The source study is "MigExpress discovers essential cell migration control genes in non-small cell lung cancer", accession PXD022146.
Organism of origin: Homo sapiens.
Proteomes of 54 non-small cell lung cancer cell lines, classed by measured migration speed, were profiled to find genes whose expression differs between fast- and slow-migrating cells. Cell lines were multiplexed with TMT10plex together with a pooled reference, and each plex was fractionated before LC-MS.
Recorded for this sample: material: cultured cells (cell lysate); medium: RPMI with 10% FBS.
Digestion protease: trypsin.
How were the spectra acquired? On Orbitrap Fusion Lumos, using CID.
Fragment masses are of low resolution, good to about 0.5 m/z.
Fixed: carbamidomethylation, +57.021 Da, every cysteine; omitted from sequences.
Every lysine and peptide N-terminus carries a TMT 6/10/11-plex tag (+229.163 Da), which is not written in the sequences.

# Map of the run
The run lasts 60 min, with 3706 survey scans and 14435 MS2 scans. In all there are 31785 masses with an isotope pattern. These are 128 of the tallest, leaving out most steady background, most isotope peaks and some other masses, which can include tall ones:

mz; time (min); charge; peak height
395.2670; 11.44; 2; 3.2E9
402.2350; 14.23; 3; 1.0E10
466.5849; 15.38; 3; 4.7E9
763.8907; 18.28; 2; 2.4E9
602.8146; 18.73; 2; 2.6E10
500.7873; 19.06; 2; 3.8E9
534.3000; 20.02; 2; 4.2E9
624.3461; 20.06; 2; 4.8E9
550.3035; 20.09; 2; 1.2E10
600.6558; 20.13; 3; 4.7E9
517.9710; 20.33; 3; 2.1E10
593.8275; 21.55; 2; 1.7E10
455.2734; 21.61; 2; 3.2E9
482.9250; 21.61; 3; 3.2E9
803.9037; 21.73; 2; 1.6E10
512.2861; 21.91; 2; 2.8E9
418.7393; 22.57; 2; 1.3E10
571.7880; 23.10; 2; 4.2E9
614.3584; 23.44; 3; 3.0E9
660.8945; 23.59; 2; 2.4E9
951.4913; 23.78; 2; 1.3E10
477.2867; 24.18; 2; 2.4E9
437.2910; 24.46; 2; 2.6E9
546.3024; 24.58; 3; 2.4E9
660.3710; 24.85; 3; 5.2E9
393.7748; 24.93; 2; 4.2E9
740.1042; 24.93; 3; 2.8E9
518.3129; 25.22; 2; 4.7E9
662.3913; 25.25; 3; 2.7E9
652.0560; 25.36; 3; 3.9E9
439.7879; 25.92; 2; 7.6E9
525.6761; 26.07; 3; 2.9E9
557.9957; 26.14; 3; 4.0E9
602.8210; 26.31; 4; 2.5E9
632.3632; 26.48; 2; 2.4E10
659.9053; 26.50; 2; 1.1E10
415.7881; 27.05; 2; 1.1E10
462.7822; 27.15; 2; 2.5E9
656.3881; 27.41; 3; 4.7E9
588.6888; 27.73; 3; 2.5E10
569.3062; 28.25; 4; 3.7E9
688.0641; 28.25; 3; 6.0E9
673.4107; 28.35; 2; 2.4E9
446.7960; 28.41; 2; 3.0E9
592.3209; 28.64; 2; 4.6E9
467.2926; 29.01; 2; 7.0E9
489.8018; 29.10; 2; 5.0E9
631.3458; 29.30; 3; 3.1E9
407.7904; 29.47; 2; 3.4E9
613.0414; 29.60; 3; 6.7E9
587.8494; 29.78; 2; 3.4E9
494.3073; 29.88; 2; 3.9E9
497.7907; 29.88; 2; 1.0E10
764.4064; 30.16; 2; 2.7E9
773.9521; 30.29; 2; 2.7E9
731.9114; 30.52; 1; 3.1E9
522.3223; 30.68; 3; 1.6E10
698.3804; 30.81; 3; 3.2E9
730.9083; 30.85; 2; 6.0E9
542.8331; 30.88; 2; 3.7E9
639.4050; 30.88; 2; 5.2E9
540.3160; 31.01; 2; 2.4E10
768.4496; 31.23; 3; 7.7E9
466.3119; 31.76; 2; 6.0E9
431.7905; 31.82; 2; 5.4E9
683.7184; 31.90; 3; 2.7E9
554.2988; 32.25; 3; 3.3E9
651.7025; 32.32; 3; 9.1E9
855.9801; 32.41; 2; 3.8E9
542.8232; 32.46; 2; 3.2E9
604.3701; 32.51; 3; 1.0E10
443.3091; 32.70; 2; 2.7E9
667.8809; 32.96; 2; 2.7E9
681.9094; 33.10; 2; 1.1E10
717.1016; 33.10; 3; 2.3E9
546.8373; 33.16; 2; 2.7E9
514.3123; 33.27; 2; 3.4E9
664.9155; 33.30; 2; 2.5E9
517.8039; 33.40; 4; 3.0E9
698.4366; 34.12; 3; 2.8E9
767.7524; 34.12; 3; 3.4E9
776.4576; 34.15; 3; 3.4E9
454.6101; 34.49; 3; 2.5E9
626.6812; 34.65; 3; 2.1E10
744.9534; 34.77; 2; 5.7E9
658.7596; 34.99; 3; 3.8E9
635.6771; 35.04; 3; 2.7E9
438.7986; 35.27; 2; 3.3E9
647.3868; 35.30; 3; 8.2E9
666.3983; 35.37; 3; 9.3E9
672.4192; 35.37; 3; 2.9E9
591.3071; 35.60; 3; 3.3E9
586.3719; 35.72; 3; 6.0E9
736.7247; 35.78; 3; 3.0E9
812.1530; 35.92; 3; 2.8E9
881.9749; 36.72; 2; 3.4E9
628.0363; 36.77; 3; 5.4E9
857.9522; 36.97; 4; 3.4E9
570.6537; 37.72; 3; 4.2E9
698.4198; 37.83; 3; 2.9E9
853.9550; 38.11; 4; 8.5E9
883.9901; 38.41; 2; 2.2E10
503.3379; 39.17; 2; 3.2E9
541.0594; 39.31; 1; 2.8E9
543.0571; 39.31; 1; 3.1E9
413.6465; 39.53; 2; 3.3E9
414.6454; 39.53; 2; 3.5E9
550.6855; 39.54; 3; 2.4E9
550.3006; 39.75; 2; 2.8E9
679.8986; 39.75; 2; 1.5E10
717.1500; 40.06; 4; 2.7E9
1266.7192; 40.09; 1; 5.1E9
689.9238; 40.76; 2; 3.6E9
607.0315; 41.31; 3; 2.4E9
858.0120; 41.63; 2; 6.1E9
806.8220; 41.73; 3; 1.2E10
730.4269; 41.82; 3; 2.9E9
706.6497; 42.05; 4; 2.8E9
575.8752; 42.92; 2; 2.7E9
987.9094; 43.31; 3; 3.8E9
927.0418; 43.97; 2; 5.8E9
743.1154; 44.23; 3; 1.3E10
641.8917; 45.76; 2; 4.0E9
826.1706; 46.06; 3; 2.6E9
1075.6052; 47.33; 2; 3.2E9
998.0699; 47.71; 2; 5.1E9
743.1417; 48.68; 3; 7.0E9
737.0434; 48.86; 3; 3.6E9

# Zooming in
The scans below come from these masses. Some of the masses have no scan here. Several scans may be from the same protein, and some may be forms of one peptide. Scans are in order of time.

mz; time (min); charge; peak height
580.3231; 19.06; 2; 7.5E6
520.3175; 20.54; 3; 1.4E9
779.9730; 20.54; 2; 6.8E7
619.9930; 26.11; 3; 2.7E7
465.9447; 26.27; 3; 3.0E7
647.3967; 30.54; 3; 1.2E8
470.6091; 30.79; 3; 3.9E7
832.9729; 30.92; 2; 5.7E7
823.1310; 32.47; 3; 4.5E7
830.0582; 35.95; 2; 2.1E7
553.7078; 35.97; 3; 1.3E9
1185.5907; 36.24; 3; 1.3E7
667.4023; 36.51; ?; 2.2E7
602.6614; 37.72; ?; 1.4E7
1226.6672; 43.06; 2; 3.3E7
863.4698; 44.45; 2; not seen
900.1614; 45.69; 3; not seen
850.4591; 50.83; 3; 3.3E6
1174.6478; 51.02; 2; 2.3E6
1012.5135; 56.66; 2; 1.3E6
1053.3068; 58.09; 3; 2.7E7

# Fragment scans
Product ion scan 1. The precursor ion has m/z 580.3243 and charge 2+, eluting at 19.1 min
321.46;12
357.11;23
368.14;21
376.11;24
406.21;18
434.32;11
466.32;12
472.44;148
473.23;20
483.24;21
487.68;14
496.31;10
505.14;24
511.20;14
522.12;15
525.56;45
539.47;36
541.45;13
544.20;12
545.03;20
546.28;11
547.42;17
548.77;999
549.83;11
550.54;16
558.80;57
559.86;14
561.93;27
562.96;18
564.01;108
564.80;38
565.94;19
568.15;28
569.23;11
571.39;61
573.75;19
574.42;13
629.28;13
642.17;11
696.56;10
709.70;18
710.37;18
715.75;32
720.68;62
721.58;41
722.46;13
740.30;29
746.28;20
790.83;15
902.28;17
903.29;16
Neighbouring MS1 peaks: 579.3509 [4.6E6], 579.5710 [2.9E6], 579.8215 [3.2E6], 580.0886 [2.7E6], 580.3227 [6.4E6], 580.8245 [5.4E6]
Assignments: no assignments
Best hit: unknown

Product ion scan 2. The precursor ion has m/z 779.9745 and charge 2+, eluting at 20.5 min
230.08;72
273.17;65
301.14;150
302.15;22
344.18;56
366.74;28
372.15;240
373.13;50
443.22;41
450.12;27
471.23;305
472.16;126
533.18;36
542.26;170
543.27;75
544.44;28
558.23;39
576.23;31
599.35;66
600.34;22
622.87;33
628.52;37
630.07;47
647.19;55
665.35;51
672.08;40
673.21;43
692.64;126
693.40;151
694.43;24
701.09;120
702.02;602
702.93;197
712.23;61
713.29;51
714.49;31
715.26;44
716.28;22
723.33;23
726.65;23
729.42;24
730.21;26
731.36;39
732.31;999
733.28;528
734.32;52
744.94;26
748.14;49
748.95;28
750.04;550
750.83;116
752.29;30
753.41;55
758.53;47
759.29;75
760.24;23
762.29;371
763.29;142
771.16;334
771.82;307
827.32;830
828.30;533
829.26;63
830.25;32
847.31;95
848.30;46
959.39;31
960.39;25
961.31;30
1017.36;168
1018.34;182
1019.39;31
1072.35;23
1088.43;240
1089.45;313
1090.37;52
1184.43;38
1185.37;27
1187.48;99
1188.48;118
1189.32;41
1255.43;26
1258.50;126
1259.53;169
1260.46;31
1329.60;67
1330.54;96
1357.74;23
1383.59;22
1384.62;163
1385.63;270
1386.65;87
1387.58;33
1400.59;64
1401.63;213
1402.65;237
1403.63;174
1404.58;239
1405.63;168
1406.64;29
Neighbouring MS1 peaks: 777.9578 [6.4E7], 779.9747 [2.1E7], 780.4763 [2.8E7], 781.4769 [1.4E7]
Assignments: 732.31 = y4, 847.31 = y5 +D, 1017.36 = y7 +GL, 1088.43 = y8 +A, 1187.48 = y9 +V, 1258.50 = y10 +A, 301.14 = b1 +A, 372.15 = b2 +A, 471.23 = b3 +V, 542.26 = b4 +A, 599.35 = b5 +G, 712.23 = b6 +L, 827.32 = b7 +D, 1384.62 = b10 +KAE, 715.26 = y4-NH3, 273.17 = a1, 344.18 = a2, 443.22 = a3, 771.16 = precursor-H2O++, 771.82 = precursor-NH3++, 373.13 = b2 iso1, 472.16 = b3 iso1, 543.27 = b4 iso1, 600.34 = b5 iso1, 716.28 = y4-NH3 iso1, 733.28 = y4 iso1, 828.30 = b7 iso1, 848.30 = y5 iso1
Best hit: AAVAGLDKAER
Confidence: near certain
From: Trifunctional purine biosynthetic protein adenosine-3 (GART, P22102)

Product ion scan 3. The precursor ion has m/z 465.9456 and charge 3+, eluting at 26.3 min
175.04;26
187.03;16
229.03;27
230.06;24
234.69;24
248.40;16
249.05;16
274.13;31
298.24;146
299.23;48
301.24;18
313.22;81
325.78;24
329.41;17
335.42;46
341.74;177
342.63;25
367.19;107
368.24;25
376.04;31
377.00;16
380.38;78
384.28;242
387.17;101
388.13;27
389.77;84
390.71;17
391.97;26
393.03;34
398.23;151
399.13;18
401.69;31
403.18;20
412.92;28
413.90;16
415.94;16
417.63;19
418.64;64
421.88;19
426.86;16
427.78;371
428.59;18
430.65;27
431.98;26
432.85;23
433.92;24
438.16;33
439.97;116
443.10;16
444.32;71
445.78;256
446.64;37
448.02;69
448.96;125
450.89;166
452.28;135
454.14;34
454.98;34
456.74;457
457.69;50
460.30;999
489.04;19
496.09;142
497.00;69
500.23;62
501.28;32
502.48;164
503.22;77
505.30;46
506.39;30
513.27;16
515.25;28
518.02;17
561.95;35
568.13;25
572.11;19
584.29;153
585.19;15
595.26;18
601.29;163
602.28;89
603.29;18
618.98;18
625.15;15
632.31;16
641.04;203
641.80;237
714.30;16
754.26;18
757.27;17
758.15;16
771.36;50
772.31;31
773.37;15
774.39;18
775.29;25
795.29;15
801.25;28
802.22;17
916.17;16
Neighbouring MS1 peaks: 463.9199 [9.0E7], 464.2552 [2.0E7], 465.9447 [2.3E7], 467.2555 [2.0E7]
Assignments: 175.04 = y1 +R, 274.13 = y2 +V, 387.17 = y3 +L, 500.23 = y4 +I, 601.29 = y5 +T, 771.36 = y7 +GI, 450.89 = y8++ +E, 496.09 = b2 +EH, 313.22 = b3++ +E, 341.74 = b4++ +G, 398.23 = b5++ +I, 448.96 = b6++ +T, 505.30 = b7++ +I, 584.29 = y5-NH3, 460.30 = precursor-H2O+++, 388.13 = y3 iso1, 585.19 = y5-NH3 iso1, 772.31 = y7 iso1
Best hit: EHEGITILVR
Confidence: near certain
From: Ral GTPase-activating protein subunit alpha-2 (RALGAPA2, Q2PPJ7)

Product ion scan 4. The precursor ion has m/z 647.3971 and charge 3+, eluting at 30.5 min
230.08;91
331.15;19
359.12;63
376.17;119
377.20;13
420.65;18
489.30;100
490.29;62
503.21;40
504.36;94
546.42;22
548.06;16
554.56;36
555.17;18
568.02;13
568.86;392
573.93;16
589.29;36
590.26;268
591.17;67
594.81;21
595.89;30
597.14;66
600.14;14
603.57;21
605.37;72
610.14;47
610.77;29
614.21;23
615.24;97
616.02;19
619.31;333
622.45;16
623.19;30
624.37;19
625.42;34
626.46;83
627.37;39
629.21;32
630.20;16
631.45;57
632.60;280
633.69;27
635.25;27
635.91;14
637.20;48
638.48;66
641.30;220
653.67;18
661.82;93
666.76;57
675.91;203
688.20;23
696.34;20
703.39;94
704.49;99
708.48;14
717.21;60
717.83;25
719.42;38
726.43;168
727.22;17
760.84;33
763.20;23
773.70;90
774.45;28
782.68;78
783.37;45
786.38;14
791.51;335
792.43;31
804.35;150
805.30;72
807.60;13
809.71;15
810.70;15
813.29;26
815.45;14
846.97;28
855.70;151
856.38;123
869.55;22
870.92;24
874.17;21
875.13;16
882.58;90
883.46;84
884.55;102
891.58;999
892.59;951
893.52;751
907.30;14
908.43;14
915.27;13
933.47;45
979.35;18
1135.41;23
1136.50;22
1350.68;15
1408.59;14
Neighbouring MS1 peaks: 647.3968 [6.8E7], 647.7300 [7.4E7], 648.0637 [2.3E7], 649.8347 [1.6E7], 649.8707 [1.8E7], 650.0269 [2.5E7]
Assignments: 376.17 = y1 +K, 489.30 = y2 +L, 590.26 = y3 +T, 703.39 = y4 +I, 804.35 = y5 +T, 933.47 = y6 +E, 719.42 = y8++ +FK, 791.51 = y10++ +GS, 503.21 = b3 +EGS, 504.36 = b5++ +FK, 568.86 = b6++ +E, 619.31 = b7++ +T, 1350.68 = b8 +I, 675.91 = b8++, 726.43 = b9++ +T, 666.76 = b8-H2O++, 641.30 = precursor-H2O+++, 377.20 = y1 iso1, 591.17 = y3 iso1, 805.30 = y5 iso1
Best hit: EGSFKETITLK
Confidence: near certain
From: Integrator complex subunit 13 (INTS13, Q9NVM9)

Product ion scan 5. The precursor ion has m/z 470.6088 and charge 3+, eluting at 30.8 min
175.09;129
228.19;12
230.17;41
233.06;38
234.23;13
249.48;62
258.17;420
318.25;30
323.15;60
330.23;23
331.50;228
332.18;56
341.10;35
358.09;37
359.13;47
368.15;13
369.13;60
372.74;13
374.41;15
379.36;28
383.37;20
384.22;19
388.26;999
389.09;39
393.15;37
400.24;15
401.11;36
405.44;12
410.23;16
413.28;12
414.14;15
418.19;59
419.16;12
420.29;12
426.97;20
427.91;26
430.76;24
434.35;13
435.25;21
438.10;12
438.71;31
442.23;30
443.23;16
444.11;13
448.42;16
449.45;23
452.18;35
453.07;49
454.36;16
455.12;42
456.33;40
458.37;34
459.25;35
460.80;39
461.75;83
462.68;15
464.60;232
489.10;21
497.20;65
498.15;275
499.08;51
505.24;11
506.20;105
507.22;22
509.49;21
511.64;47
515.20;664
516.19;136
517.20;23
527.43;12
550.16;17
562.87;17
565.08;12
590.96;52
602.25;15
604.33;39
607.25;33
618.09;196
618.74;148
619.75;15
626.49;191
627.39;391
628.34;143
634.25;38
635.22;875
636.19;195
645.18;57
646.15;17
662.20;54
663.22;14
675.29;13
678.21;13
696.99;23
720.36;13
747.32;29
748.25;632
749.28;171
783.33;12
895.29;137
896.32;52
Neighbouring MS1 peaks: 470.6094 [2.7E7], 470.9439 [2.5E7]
Assignments: 175.09 = y1 +R, 418.19 = y3 +SR, 515.20 = y4 +P, 258.17 = y4++, 662.20 = y5 +F, 331.50 = y5++, 388.26 = y6++ +I, 393.15 = b1 +Y, 506.20 = b2 +I, 635.22 = b3 +E, 748.25 = b4 +I, 895.29 = b5 +F, 618.09 = b8++ +PSR, 498.15 = y4-NH3, 607.25 = a3, 464.60 = precursor-H2O+++, 419.16 = y3 iso1, 499.08 = y4-NH3 iso1, 507.22 = b2 iso1, 516.19 = y4 iso1, 636.19 = b3 iso1, 663.22 = y5 iso1, 749.28 = b4 iso1, 896.32 = b5 iso1
Best hit: YIEIFPSRR
Confidence: near certain
From: G-rich sequence factor 1 (GRSF1, Q12849)

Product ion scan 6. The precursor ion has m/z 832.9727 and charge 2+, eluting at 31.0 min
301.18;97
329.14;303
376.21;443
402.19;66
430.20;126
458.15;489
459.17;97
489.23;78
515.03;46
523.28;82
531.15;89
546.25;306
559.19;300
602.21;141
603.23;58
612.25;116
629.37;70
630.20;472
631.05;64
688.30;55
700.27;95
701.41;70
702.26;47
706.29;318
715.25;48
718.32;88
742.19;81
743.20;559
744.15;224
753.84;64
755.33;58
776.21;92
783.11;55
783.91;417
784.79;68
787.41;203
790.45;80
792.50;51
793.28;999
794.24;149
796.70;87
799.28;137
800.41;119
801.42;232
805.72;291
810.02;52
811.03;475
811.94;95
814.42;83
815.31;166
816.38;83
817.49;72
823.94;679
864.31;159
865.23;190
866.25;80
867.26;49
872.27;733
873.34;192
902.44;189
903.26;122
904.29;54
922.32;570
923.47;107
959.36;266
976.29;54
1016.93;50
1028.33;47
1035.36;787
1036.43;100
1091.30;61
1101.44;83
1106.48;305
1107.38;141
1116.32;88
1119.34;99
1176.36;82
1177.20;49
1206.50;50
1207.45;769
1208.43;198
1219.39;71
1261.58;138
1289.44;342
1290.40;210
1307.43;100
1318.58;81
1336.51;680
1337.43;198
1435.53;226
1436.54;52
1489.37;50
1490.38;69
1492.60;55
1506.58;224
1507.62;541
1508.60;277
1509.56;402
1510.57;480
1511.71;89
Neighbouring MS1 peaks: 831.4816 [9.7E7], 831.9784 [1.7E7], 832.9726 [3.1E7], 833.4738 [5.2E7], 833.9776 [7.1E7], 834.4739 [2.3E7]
Assignments: 376.21 = y1 +K, 489.23 = y2 +L, 546.25 = y3 +G, 706.29 = y4 +C, 793.28 = y5 +S, 922.32 = y6 +E, 1035.36 = y7 +L, 1106.48 = y8 +A, 1207.45 = y9 +T, 1336.51 = y10 +E, 329.14 = b1 +V, 458.15 = b2 +E, 559.19 = b3 +T, 630.20 = b4 +A, 743.20 = b5 +L, 872.27 = b6 +E, 959.36 = b7 +S, 1119.34 = b8 +C, 1176.36 = b9 +G, 1289.44 = b10 +L, 688.30 = y4-H2O, 776.21 = y5-NH3, 1318.58 = y10-H2O, 612.25 = b4-H2O, 1101.44 = b8-H2O, 301.18 = a1, 430.20 = a2, 531.15 = a3, 602.21 = a4, 715.25 = a5, 823.94 = precursor-H2O++, 459.17 = b2 iso1, 631.05 = b4 iso1, 744.15 = b5 iso1, 794.24 = y5 iso1, 873.34 = b6 iso1, 923.47 = y6 iso1, 1036.43 = y7 iso1, 1107.38 = y8 iso1, 1177.20 = b9 iso1, 1208.43 = y9 iso1, 1290.40 = b10 iso1, 1337.43 = y10 iso1
Best hit: VETALESCGLK
Confidence: near certain
From: 1-phosphatidylinositol 4,5-bisphosphate phosphodiesterase beta-3 (PLCB3, Q01970)

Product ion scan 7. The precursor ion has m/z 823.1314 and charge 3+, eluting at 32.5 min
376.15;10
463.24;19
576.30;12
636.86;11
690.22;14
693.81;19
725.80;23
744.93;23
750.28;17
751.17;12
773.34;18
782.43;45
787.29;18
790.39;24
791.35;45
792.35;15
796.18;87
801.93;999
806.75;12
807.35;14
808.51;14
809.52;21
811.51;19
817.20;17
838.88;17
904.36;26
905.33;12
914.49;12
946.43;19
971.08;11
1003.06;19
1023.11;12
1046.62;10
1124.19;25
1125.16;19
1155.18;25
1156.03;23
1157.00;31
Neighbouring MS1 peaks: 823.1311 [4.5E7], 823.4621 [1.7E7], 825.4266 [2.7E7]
Assignments: 791.35 = y5, 904.36 = y6 +I, 744.93 = y9++ +KNI, 809.52 = y10++ +E, 725.80 = b8++, 782.43 = b9++ +I, 792.35 = y5 iso1, 905.33 = y6 iso1
Best hit: EM(ox)TNEEKNIITNLSK
Confidence: very likely
From: DNA topoisomerase 1 (TOP1, P11387)

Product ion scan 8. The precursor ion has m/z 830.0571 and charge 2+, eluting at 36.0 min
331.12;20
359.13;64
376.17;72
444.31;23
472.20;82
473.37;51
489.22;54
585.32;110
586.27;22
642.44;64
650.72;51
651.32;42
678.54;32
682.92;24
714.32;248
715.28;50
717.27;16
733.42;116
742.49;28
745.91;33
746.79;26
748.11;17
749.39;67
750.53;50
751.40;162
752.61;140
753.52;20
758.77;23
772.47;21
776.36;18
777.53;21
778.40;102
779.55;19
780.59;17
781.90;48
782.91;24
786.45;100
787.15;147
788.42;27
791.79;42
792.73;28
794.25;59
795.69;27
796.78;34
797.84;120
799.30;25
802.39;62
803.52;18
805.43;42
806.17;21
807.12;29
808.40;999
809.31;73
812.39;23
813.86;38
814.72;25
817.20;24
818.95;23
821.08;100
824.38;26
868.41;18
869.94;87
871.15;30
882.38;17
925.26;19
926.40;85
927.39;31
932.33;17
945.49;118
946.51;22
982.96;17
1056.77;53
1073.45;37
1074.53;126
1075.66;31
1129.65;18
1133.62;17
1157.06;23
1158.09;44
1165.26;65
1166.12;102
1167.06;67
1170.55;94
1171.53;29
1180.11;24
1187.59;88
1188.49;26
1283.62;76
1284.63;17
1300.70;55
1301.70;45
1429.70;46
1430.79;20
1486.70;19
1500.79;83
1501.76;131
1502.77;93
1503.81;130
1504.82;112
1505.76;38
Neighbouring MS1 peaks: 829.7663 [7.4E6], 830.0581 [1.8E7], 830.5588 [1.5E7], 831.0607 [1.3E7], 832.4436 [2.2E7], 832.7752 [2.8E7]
Assignments: 376.17 = y1 +K, 733.42 = y2 +K, 945.49 = y4 +IV, 1074.53 = y5 +E, 1187.59 = y6 +L, 1300.70 = y7 +L, 472.20 = b2 +EL, 585.32 = b3 +L, 714.32 = b4 +E, 926.40 = b6 +IV, 1170.55 = y6-NH3, 821.08 = precursor-H2O++, 586.27 = b3 iso1, 927.39 = b6 iso1, 946.51 = y4 iso1, 1075.66 = y5 iso1, 1171.53 = y6-NH3 iso1, 1188.49 = y6 iso1, 1301.70 = y7 iso1
Best hit: ELLEIVKK
Confidence: very likely
From: S-adenosylmethionine synthase isoform type-2 (MAT2A, P31153)

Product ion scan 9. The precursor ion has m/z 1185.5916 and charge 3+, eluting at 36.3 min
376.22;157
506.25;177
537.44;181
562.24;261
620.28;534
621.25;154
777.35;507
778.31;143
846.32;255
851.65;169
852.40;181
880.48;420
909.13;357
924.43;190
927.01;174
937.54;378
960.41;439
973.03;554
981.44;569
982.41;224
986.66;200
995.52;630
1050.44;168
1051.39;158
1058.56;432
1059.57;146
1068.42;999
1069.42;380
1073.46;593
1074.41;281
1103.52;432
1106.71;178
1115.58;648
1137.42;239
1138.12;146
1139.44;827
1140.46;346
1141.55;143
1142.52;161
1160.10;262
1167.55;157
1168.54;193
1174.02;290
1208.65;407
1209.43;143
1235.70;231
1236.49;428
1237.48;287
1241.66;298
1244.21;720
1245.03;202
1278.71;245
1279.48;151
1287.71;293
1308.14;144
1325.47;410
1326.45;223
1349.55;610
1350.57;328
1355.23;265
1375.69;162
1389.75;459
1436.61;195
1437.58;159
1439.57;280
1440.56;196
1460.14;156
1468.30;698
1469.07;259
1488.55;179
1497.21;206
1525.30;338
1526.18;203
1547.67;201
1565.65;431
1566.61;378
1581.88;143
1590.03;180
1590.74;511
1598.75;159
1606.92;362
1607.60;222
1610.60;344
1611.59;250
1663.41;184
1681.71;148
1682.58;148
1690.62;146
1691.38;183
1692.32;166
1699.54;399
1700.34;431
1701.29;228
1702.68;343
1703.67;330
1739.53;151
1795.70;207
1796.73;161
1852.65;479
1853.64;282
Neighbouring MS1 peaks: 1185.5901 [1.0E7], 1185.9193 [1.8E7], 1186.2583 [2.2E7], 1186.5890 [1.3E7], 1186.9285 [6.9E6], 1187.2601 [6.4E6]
Assignments: 376.22 = y1 +K, 562.24 = y3 +GE, 777.35 = y5 +SQ, 924.43 = y6 +F, 981.44 = y7 +G, 1068.42 = y8 +S, 1139.44 = y9 +A, 1325.47 = y10 +W, 1439.57 = y11 +N, 1610.60 = y13 +GN, 1681.71 = y14 +A, 1795.70 = y16 +GG, 1852.65 = y17 +G, 927.01 = y17++, 995.52 = y18++ +H, 1103.52 = y20++ +SE, 1160.10 = y21++ +L, 1241.66 = y22++ +Y, 1355.23 = y24++ +NI, 1468.30 = y26++ +PE, 1525.30 = y27++ +N, 1606.92 = y28++ +Y, 506.25 = b2 +LY, 620.28 = b3 +N, 846.32 = b5 +PE, 960.41 = b6 +N, 1073.46 = b7 +I, 1236.49 = b8 +Y, 1349.55 = b9 +L, 1436.61 = b10 +S, 1565.65 = b11 +E, 1702.68 = b12 +H, 880.48 = b13++ +G, 909.13 = b14++ +G, 937.54 = b15++ +G, 973.03 = b16++ +A, 1058.56 = b18++ +GN, 1115.58 = b19++ +N, 1208.65 = b20++ +W, 1244.21 = b21++ +A, 1287.71 = b22++ +S, 1389.75 = b24++ +GF, 1497.21 = b26++ +SQ, 1590.03 = b28++ +GE, 1050.44 = y8-H2O, 1547.67 = b11-H2O, 1278.71 = b22-H2O++, 621.25 = b3 iso1, 778.31 = y5 iso1, 982.41 = y7 iso1, 1069.42 = y8 iso1, 1074.41 = b7 iso1, 1140.46 = y9 iso1, 1237.48 = b8 iso1, 1326.45 = y10 iso1, 1350.57 = b9 iso1, 1437.58 = b10 iso1, 1440.56 = y11 iso1, 1566.61 = b11 iso1, 1611.59 = y13 iso1, 1682.58 = y14 iso1, 1703.67 = b12 iso1, 1796.73 = y16 iso1, 1853.64 = y17 iso1
Best hit: LYNPENIYLSEHGGGAGNNWASGFSQGEK
Confidence: near certain
From: Tubulin gamma-2 chain (TUBG2, Q9NRH3) (or a close relative)

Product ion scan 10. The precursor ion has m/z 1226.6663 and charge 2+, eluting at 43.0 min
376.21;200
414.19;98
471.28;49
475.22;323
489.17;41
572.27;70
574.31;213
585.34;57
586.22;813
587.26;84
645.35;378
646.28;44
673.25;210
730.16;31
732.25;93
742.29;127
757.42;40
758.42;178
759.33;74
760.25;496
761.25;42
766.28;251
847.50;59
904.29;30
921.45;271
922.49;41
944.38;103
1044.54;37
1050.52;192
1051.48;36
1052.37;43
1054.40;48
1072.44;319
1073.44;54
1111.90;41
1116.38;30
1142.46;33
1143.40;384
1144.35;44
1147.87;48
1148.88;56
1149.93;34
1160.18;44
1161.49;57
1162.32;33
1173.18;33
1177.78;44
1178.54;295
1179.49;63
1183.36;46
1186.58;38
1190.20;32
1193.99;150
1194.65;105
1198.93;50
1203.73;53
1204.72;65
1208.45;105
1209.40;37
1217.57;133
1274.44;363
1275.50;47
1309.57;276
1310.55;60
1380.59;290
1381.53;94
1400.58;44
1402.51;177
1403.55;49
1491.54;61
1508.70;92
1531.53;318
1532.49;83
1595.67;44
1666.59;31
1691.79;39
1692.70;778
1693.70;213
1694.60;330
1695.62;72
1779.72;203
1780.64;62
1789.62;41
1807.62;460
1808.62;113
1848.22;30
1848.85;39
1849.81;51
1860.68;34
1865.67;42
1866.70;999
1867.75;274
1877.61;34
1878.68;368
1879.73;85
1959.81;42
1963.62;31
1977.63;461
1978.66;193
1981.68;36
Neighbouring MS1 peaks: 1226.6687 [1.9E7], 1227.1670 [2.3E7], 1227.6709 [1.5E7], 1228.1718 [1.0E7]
Assignments: 376.21 = y1 +K, 475.22 = y2 +V, 574.31 = y3 +V, 645.35 = y4 +A, 758.42 = y5 +I, 921.45 = y6 +Y, 1050.52 = y7 +E, 1178.54 = y8 +Q, 1309.57 = y9 +M, 1380.59 = y10 +A, 1508.70 = y11 +Q, 1595.67 = y12 +S, 1692.70 = y13 +P, 1779.72 = y14 +S, 1866.70 = y15 +S, 414.19 = b2 +AL, 471.28 = b3 +G, 586.22 = b4 +D, 673.25 = b5 +S, 760.25 = b6 +S, 944.38 = b8 +PS, 1072.44 = b9 +Q, 1143.40 = b10 +A, 1274.44 = b11 +M, 1402.51 = b12 +Q, 1531.53 = b13 +E, 1694.60 = b14 +Y, 1807.62 = b15 +I, 1878.68 = b16 +A, 1161.49 = y8-NH3, 1848.85 = y15-H2O, 1849.81 = y15-NH3, 742.29 = b6-H2O, 1054.40 = b9-H2O, 1789.62 = b15-H2O, 1860.68 = b16-H2O, 1959.81 = b17-H2O, 732.25 = a6, 1666.59 = a14, 1217.57 = precursor-H2O++, 587.26 = b4 iso1, 646.28 = y4 iso1, 759.33 = y5 iso1, 761.25 = b6 iso1, 922.49 = y6 iso1, 1051.48 = y7 iso1, 1073.44 = b9 iso1, 1144.35 = b10 iso1, 1162.32 = y8-NH3 iso1, 1179.49 = y8 iso1, 1275.50 = b11 iso1, 1310.55 = y9 iso1, 1381.53 = y10 iso1, 1403.55 = b12 iso1, 1532.49 = b13 iso1, 1693.70 = y13 iso1, 1695.62 = b14 iso1, 1780.64 = y14 iso1, 1808.62 = b15 iso1, 1867.75 = y15 iso1, 1879.73 = b16 iso1
Best hit: ALGDSSPSQAMQEYIAVVK
Confidence: near certain
From: Acyl-CoA-binding domain-containing protein 6 (ACBD6, Q9BR61)

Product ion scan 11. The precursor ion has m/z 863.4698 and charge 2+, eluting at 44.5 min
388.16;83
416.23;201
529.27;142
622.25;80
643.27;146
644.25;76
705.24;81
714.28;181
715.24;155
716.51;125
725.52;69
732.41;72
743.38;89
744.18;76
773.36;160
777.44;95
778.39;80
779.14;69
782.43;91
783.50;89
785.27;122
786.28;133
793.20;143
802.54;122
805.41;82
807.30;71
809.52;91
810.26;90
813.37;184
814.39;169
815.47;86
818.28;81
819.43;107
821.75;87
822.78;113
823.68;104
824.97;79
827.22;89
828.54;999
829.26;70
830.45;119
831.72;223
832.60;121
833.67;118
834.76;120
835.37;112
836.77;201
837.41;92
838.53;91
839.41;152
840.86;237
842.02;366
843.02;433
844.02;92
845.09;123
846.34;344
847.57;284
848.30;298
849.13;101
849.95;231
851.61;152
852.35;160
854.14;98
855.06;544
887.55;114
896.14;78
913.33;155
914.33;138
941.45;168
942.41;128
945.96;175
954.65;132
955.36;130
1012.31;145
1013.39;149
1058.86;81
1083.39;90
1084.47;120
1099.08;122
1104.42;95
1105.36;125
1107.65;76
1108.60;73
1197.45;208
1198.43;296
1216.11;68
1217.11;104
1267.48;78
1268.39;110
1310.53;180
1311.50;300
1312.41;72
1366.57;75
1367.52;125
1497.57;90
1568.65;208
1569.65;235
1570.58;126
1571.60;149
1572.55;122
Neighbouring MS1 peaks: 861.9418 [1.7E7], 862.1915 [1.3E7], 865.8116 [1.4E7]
Assignments: 622.25 = y5, 785.27 = y6 +Y, 913.33 = y7 +Q, 1012.31 = y8 +V, 1083.39 = y9 +A, 1197.45 = y10 +N, 1310.53 = y11 +L, 416.23 = b1 +W, 529.27 = b2 +L, 643.27 = b3 +N, 714.28 = b4 +A, 813.37 = b5 +V, 941.45 = b6 +Q, 1104.42 = b7 +Y, 1267.48 = b8 +Y, 1366.57 = b9 +V, 388.16 = a1, 644.25 = b3 iso1, 942.41 = b6 iso1
Best hit: WLNAVQYYVQGR
Confidence: near certain
From: WD repeat-containing protein 35 (WDR35, Q9P2L0)

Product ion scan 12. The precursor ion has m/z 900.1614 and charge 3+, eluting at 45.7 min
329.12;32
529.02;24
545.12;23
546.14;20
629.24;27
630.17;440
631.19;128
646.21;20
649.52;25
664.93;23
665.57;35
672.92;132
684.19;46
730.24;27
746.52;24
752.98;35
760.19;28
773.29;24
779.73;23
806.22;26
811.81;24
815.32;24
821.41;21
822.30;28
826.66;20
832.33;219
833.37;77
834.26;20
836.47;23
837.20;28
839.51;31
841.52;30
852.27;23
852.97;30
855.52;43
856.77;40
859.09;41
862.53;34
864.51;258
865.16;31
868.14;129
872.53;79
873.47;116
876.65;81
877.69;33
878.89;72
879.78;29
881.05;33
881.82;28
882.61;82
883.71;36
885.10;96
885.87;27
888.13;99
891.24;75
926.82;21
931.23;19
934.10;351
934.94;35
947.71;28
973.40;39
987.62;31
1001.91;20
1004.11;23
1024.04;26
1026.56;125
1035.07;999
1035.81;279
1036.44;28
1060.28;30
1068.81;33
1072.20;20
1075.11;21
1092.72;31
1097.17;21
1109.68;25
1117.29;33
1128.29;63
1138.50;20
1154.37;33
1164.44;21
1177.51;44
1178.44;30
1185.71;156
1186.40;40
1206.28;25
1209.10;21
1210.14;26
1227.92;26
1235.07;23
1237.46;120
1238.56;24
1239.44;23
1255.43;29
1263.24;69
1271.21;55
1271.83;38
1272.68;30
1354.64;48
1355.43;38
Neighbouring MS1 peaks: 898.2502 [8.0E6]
Assignments: 832.33 = y7, 672.92 = y11++, 1035.07 = y18++, 1185.71 = y20++ +WD, 329.12 = b1 +V, 630.17 = b3 +WD, 1138.50 = b8, 1354.64 = b10 +TD, 876.65 = b13++ +RQI, 934.10 = b14++ +D, 868.14 = b13-NH3++, 631.19 = b3 iso1, 833.37 = y7 iso1
Best hit: VWDPNSPLTDRQIDQFLVVAR
Confidence: near certain
From: Metastasis-associated protein MTA3 (MTA3, Q9BTC8)

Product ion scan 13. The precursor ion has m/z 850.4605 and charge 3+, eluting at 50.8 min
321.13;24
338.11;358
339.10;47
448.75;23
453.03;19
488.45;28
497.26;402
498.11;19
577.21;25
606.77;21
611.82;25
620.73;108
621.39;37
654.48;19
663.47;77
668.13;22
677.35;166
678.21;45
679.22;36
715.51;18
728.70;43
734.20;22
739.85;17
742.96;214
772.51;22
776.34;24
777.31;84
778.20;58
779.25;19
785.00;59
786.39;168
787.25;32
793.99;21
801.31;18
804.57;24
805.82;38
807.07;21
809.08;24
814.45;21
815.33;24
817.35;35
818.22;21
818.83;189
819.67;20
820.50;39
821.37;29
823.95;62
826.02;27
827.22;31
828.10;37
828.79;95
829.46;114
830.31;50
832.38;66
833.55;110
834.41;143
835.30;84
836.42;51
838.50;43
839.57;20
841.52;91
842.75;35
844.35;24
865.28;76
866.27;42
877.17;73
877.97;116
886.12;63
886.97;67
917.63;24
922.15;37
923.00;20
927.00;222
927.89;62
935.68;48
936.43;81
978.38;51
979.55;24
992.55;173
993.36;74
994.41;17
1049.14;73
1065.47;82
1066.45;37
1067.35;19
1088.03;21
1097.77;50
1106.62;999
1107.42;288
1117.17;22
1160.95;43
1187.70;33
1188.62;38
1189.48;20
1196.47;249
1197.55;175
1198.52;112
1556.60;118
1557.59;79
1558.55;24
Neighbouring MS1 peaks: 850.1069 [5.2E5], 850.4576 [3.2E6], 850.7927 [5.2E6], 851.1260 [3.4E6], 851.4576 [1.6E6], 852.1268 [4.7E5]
Assignments: 338.11 = y2 +YR, 865.28 = y7, 978.38 = y8 +L, 1065.47 = y9 +S, 1196.47 = y10 +M, 1556.60 = y13 +CSI, 1117.17 = y17++, 497.26 = b5++, 620.73 = b7++ +CS, 677.35 = b8++ +I, 742.96 = b9++ +M, 786.39 = b10++ +S, 936.43 = b13++ +LSV, 992.55 = b14++ +L, 1049.14 = b15++ +L, 1106.62 = b16++ +D, 777.31 = b10-H2O++, 927.00 = b13-H2O++, 834.41 = b11-NH3++ or b11-H2O++, 866.27 = y7 iso1, 979.55 = y8 iso1, 1066.45 = y9 iso1, 1197.55 = y10 iso1, 1557.59 = y13 iso1
Best hit: SGKFDCSIMSLSVLLDYR
Confidence: near certain
From: Cell division cycle and apoptosis regulator protein 1 (CCAR1, Q8IX12)

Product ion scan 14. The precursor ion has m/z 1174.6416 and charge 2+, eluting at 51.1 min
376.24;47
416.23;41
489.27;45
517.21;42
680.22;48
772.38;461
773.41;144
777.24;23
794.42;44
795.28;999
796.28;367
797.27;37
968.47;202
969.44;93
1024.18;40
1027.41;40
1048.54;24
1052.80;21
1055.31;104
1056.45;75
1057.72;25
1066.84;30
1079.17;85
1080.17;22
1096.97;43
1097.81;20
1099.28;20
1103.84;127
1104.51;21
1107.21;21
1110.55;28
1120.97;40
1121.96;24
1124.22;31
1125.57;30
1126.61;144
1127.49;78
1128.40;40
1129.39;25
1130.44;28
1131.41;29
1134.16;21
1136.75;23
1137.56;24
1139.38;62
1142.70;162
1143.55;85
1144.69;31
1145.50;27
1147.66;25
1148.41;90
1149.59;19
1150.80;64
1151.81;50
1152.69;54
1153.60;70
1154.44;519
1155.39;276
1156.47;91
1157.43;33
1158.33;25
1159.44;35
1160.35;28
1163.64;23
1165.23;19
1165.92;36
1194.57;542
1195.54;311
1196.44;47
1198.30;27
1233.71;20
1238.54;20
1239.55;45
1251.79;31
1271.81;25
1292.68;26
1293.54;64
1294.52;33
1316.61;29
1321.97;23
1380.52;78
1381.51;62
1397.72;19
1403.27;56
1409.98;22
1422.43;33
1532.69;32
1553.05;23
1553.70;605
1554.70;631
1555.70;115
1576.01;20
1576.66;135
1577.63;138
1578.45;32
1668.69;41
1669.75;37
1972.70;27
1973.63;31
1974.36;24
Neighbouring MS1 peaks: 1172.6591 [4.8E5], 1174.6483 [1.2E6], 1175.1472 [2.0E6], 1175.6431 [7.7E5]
Assignments: 376.24 = y1 +K, 772.38 = y4 +PWL, 968.47 = y6 +PV, 1194.57 = y8 +PE, 1553.70 = y11 +PYV, 416.23 = b1 +W, 517.21 = b2 +T, 680.22 = b3 +Y, 795.28 = b4 +D, 1055.31 = b6 +PY, 1154.44 = b7 +V, 1380.52 = b9 +PE, 1576.66 = b11 +PV, 777.24 = b4-H2O, 1027.41 = a6, 773.41 = y4 iso1, 796.28 = b4 iso1, 969.44 = y6 iso1, 1056.45 = b6 iso1, 1155.39 = b7 iso1, 1195.54 = y8 iso1, 1381.51 = b9 iso1, 1554.70 = y11 iso1, 1577.63 = b11 iso1
Best hit: WTYDPYVPEPVPWLK
Confidence: near certain
From: Pre-rRNA-processing protein TSR1 homolog (TSR1, Q2NL82)

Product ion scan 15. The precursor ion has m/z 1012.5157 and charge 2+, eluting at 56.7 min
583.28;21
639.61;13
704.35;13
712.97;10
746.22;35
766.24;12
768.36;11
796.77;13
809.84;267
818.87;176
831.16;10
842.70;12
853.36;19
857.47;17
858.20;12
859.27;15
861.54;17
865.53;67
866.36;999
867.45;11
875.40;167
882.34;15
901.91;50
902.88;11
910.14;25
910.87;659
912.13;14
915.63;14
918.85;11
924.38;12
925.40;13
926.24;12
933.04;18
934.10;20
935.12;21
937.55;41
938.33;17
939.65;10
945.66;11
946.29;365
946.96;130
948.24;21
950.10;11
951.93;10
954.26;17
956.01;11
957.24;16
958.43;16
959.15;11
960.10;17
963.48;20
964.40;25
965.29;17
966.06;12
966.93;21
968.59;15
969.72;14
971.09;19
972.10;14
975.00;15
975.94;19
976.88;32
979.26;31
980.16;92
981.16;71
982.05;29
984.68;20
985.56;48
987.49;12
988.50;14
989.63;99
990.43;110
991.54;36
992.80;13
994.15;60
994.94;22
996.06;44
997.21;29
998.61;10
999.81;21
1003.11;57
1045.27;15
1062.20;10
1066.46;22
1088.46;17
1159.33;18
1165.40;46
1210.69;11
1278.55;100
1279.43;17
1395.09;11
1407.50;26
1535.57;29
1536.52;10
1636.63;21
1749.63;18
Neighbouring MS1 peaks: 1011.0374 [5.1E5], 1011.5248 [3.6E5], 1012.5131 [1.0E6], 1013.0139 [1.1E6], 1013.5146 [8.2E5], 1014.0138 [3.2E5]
Assignments: 746.22 = y7, 979.26 = b6, 1165.40 = b7 +W, 1278.55 = b8 +I, 1407.50 = b9 +Q(deam), 1636.63 = b11 +QT, 1279.43 = b8 iso1
Best hit: VCNYVNWIQ(deam)QTIAAN
Confidence: likely
Competing matches: VCNYVNWIQQ(deam)TIAAN [long shot]
The site of the modification is ambiguous.
From: Trypsin (P00761, Sus scrofa), a common contaminant

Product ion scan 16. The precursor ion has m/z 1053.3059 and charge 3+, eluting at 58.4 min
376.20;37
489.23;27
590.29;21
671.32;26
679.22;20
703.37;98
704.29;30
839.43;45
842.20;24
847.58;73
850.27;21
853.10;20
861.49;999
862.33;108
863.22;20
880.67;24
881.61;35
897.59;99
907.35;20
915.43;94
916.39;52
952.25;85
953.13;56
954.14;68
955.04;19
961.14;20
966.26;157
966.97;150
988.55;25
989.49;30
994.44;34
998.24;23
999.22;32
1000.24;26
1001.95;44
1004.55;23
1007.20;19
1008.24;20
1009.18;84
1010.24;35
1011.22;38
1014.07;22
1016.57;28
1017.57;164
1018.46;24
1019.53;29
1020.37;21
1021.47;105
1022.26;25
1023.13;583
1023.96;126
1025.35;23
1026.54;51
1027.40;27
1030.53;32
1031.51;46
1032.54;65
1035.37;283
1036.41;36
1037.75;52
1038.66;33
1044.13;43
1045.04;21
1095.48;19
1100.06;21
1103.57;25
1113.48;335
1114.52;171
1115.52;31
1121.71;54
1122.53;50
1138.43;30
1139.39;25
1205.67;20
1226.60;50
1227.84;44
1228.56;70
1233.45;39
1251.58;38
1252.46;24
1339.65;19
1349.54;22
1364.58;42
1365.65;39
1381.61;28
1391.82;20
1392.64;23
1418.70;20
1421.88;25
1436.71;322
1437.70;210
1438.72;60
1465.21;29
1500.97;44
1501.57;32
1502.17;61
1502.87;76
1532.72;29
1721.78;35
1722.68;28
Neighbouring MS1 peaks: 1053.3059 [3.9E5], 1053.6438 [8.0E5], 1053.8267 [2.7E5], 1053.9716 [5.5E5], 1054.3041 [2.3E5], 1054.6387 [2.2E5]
Assignments: 376.20 = y1 +K, 489.23 = y2 +L, 590.29 = y3 +T, 703.37 = y4 +L, 915.43 = y6 +PD, 1016.57 = y7 +T, 1113.48 = y8 +P, 1226.60 = y9 +L, 1339.65 = y10 +L, 1436.71 = y11 +P, 897.59 = y12++ +K, 954.14 = y13++ +L, 1103.57 = y16++ +VSI, 679.22 = b5, 952.25 = b7 +CL, 1138.43 = b9 +VS, 1251.58 = b10 +I, 1364.58 = b11 +L, 1721.78 = b12 +K, 861.49 = b12++, 966.26 = b14++ +PL, 1023.13 = b15++ +L, 1418.70 = y11-H2O, 1233.45 = b10-H2O, 704.29 = y4 iso1, 916.39 = y6 iso1, 953.13 = b7 iso1, 1114.52 = y8 iso1, 1139.39 = b9 iso1, 1252.46 = b10 iso1, 1365.65 = b11 iso1, 1437.70 = y11 iso1, 1722.68 = b12 iso1
Best hit: SGSAFCLVSILKPLLPTPDLTLK
Confidence: near certain
From: Protein FAM117B (FAM117B, Q6P1L5)

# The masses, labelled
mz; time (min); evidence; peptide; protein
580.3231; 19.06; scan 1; no label; -
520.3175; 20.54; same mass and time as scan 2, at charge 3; AAVAGLDKAER; GART
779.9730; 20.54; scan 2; AAVAGLDKAER; GART
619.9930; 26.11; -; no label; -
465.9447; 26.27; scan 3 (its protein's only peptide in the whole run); EHEGITILVR; RALGAPA2 (rests on one peptide)
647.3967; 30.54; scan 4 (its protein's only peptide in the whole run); EGSFKETITLK; INTS13 (rests on one peptide)
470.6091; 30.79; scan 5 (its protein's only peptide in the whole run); YIEIFPSRR; GRSF1 (rests on one peptide)
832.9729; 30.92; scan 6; VETALESCGLK; PLCB3
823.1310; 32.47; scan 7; EM(ox)TNEEKNIITNLSK; TOP1
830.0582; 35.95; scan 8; ELLEIVKK; MAT2A
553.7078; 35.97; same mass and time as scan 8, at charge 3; ELLEIVKK; MAT2A
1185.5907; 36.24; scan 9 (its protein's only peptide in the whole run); LYNPENIYLSEHGGGAGNNWASGFSQGEK; TUBG2 (or a close relative) (rests on one peptide)
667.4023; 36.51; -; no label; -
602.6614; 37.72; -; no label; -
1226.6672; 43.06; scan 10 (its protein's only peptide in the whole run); ALGDSSPSQAMQEYIAVVK; ACBD6 (rests on one peptide)
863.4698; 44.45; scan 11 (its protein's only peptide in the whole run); WLNAVQYYVQGR; WDR35 (rests on one peptide)
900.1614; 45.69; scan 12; VWDPNSPLTDRQIDQFLVVAR; MTA3
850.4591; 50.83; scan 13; SGKFDCSIMSLSVLLDYR; CCAR1
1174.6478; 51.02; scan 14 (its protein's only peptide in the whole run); WTYDPYVPEPVPWLK; TSR1 (rests on one peptide)
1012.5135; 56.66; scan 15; VCNYVNWIQ(deam)QTIAAN (site uncertain); Trypsin (P00761) of Sus scrofa, a contaminant
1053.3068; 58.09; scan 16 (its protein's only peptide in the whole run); SGSAFCLVSILKPLLPTPDLTLK; FAM117B (rests on one peptide)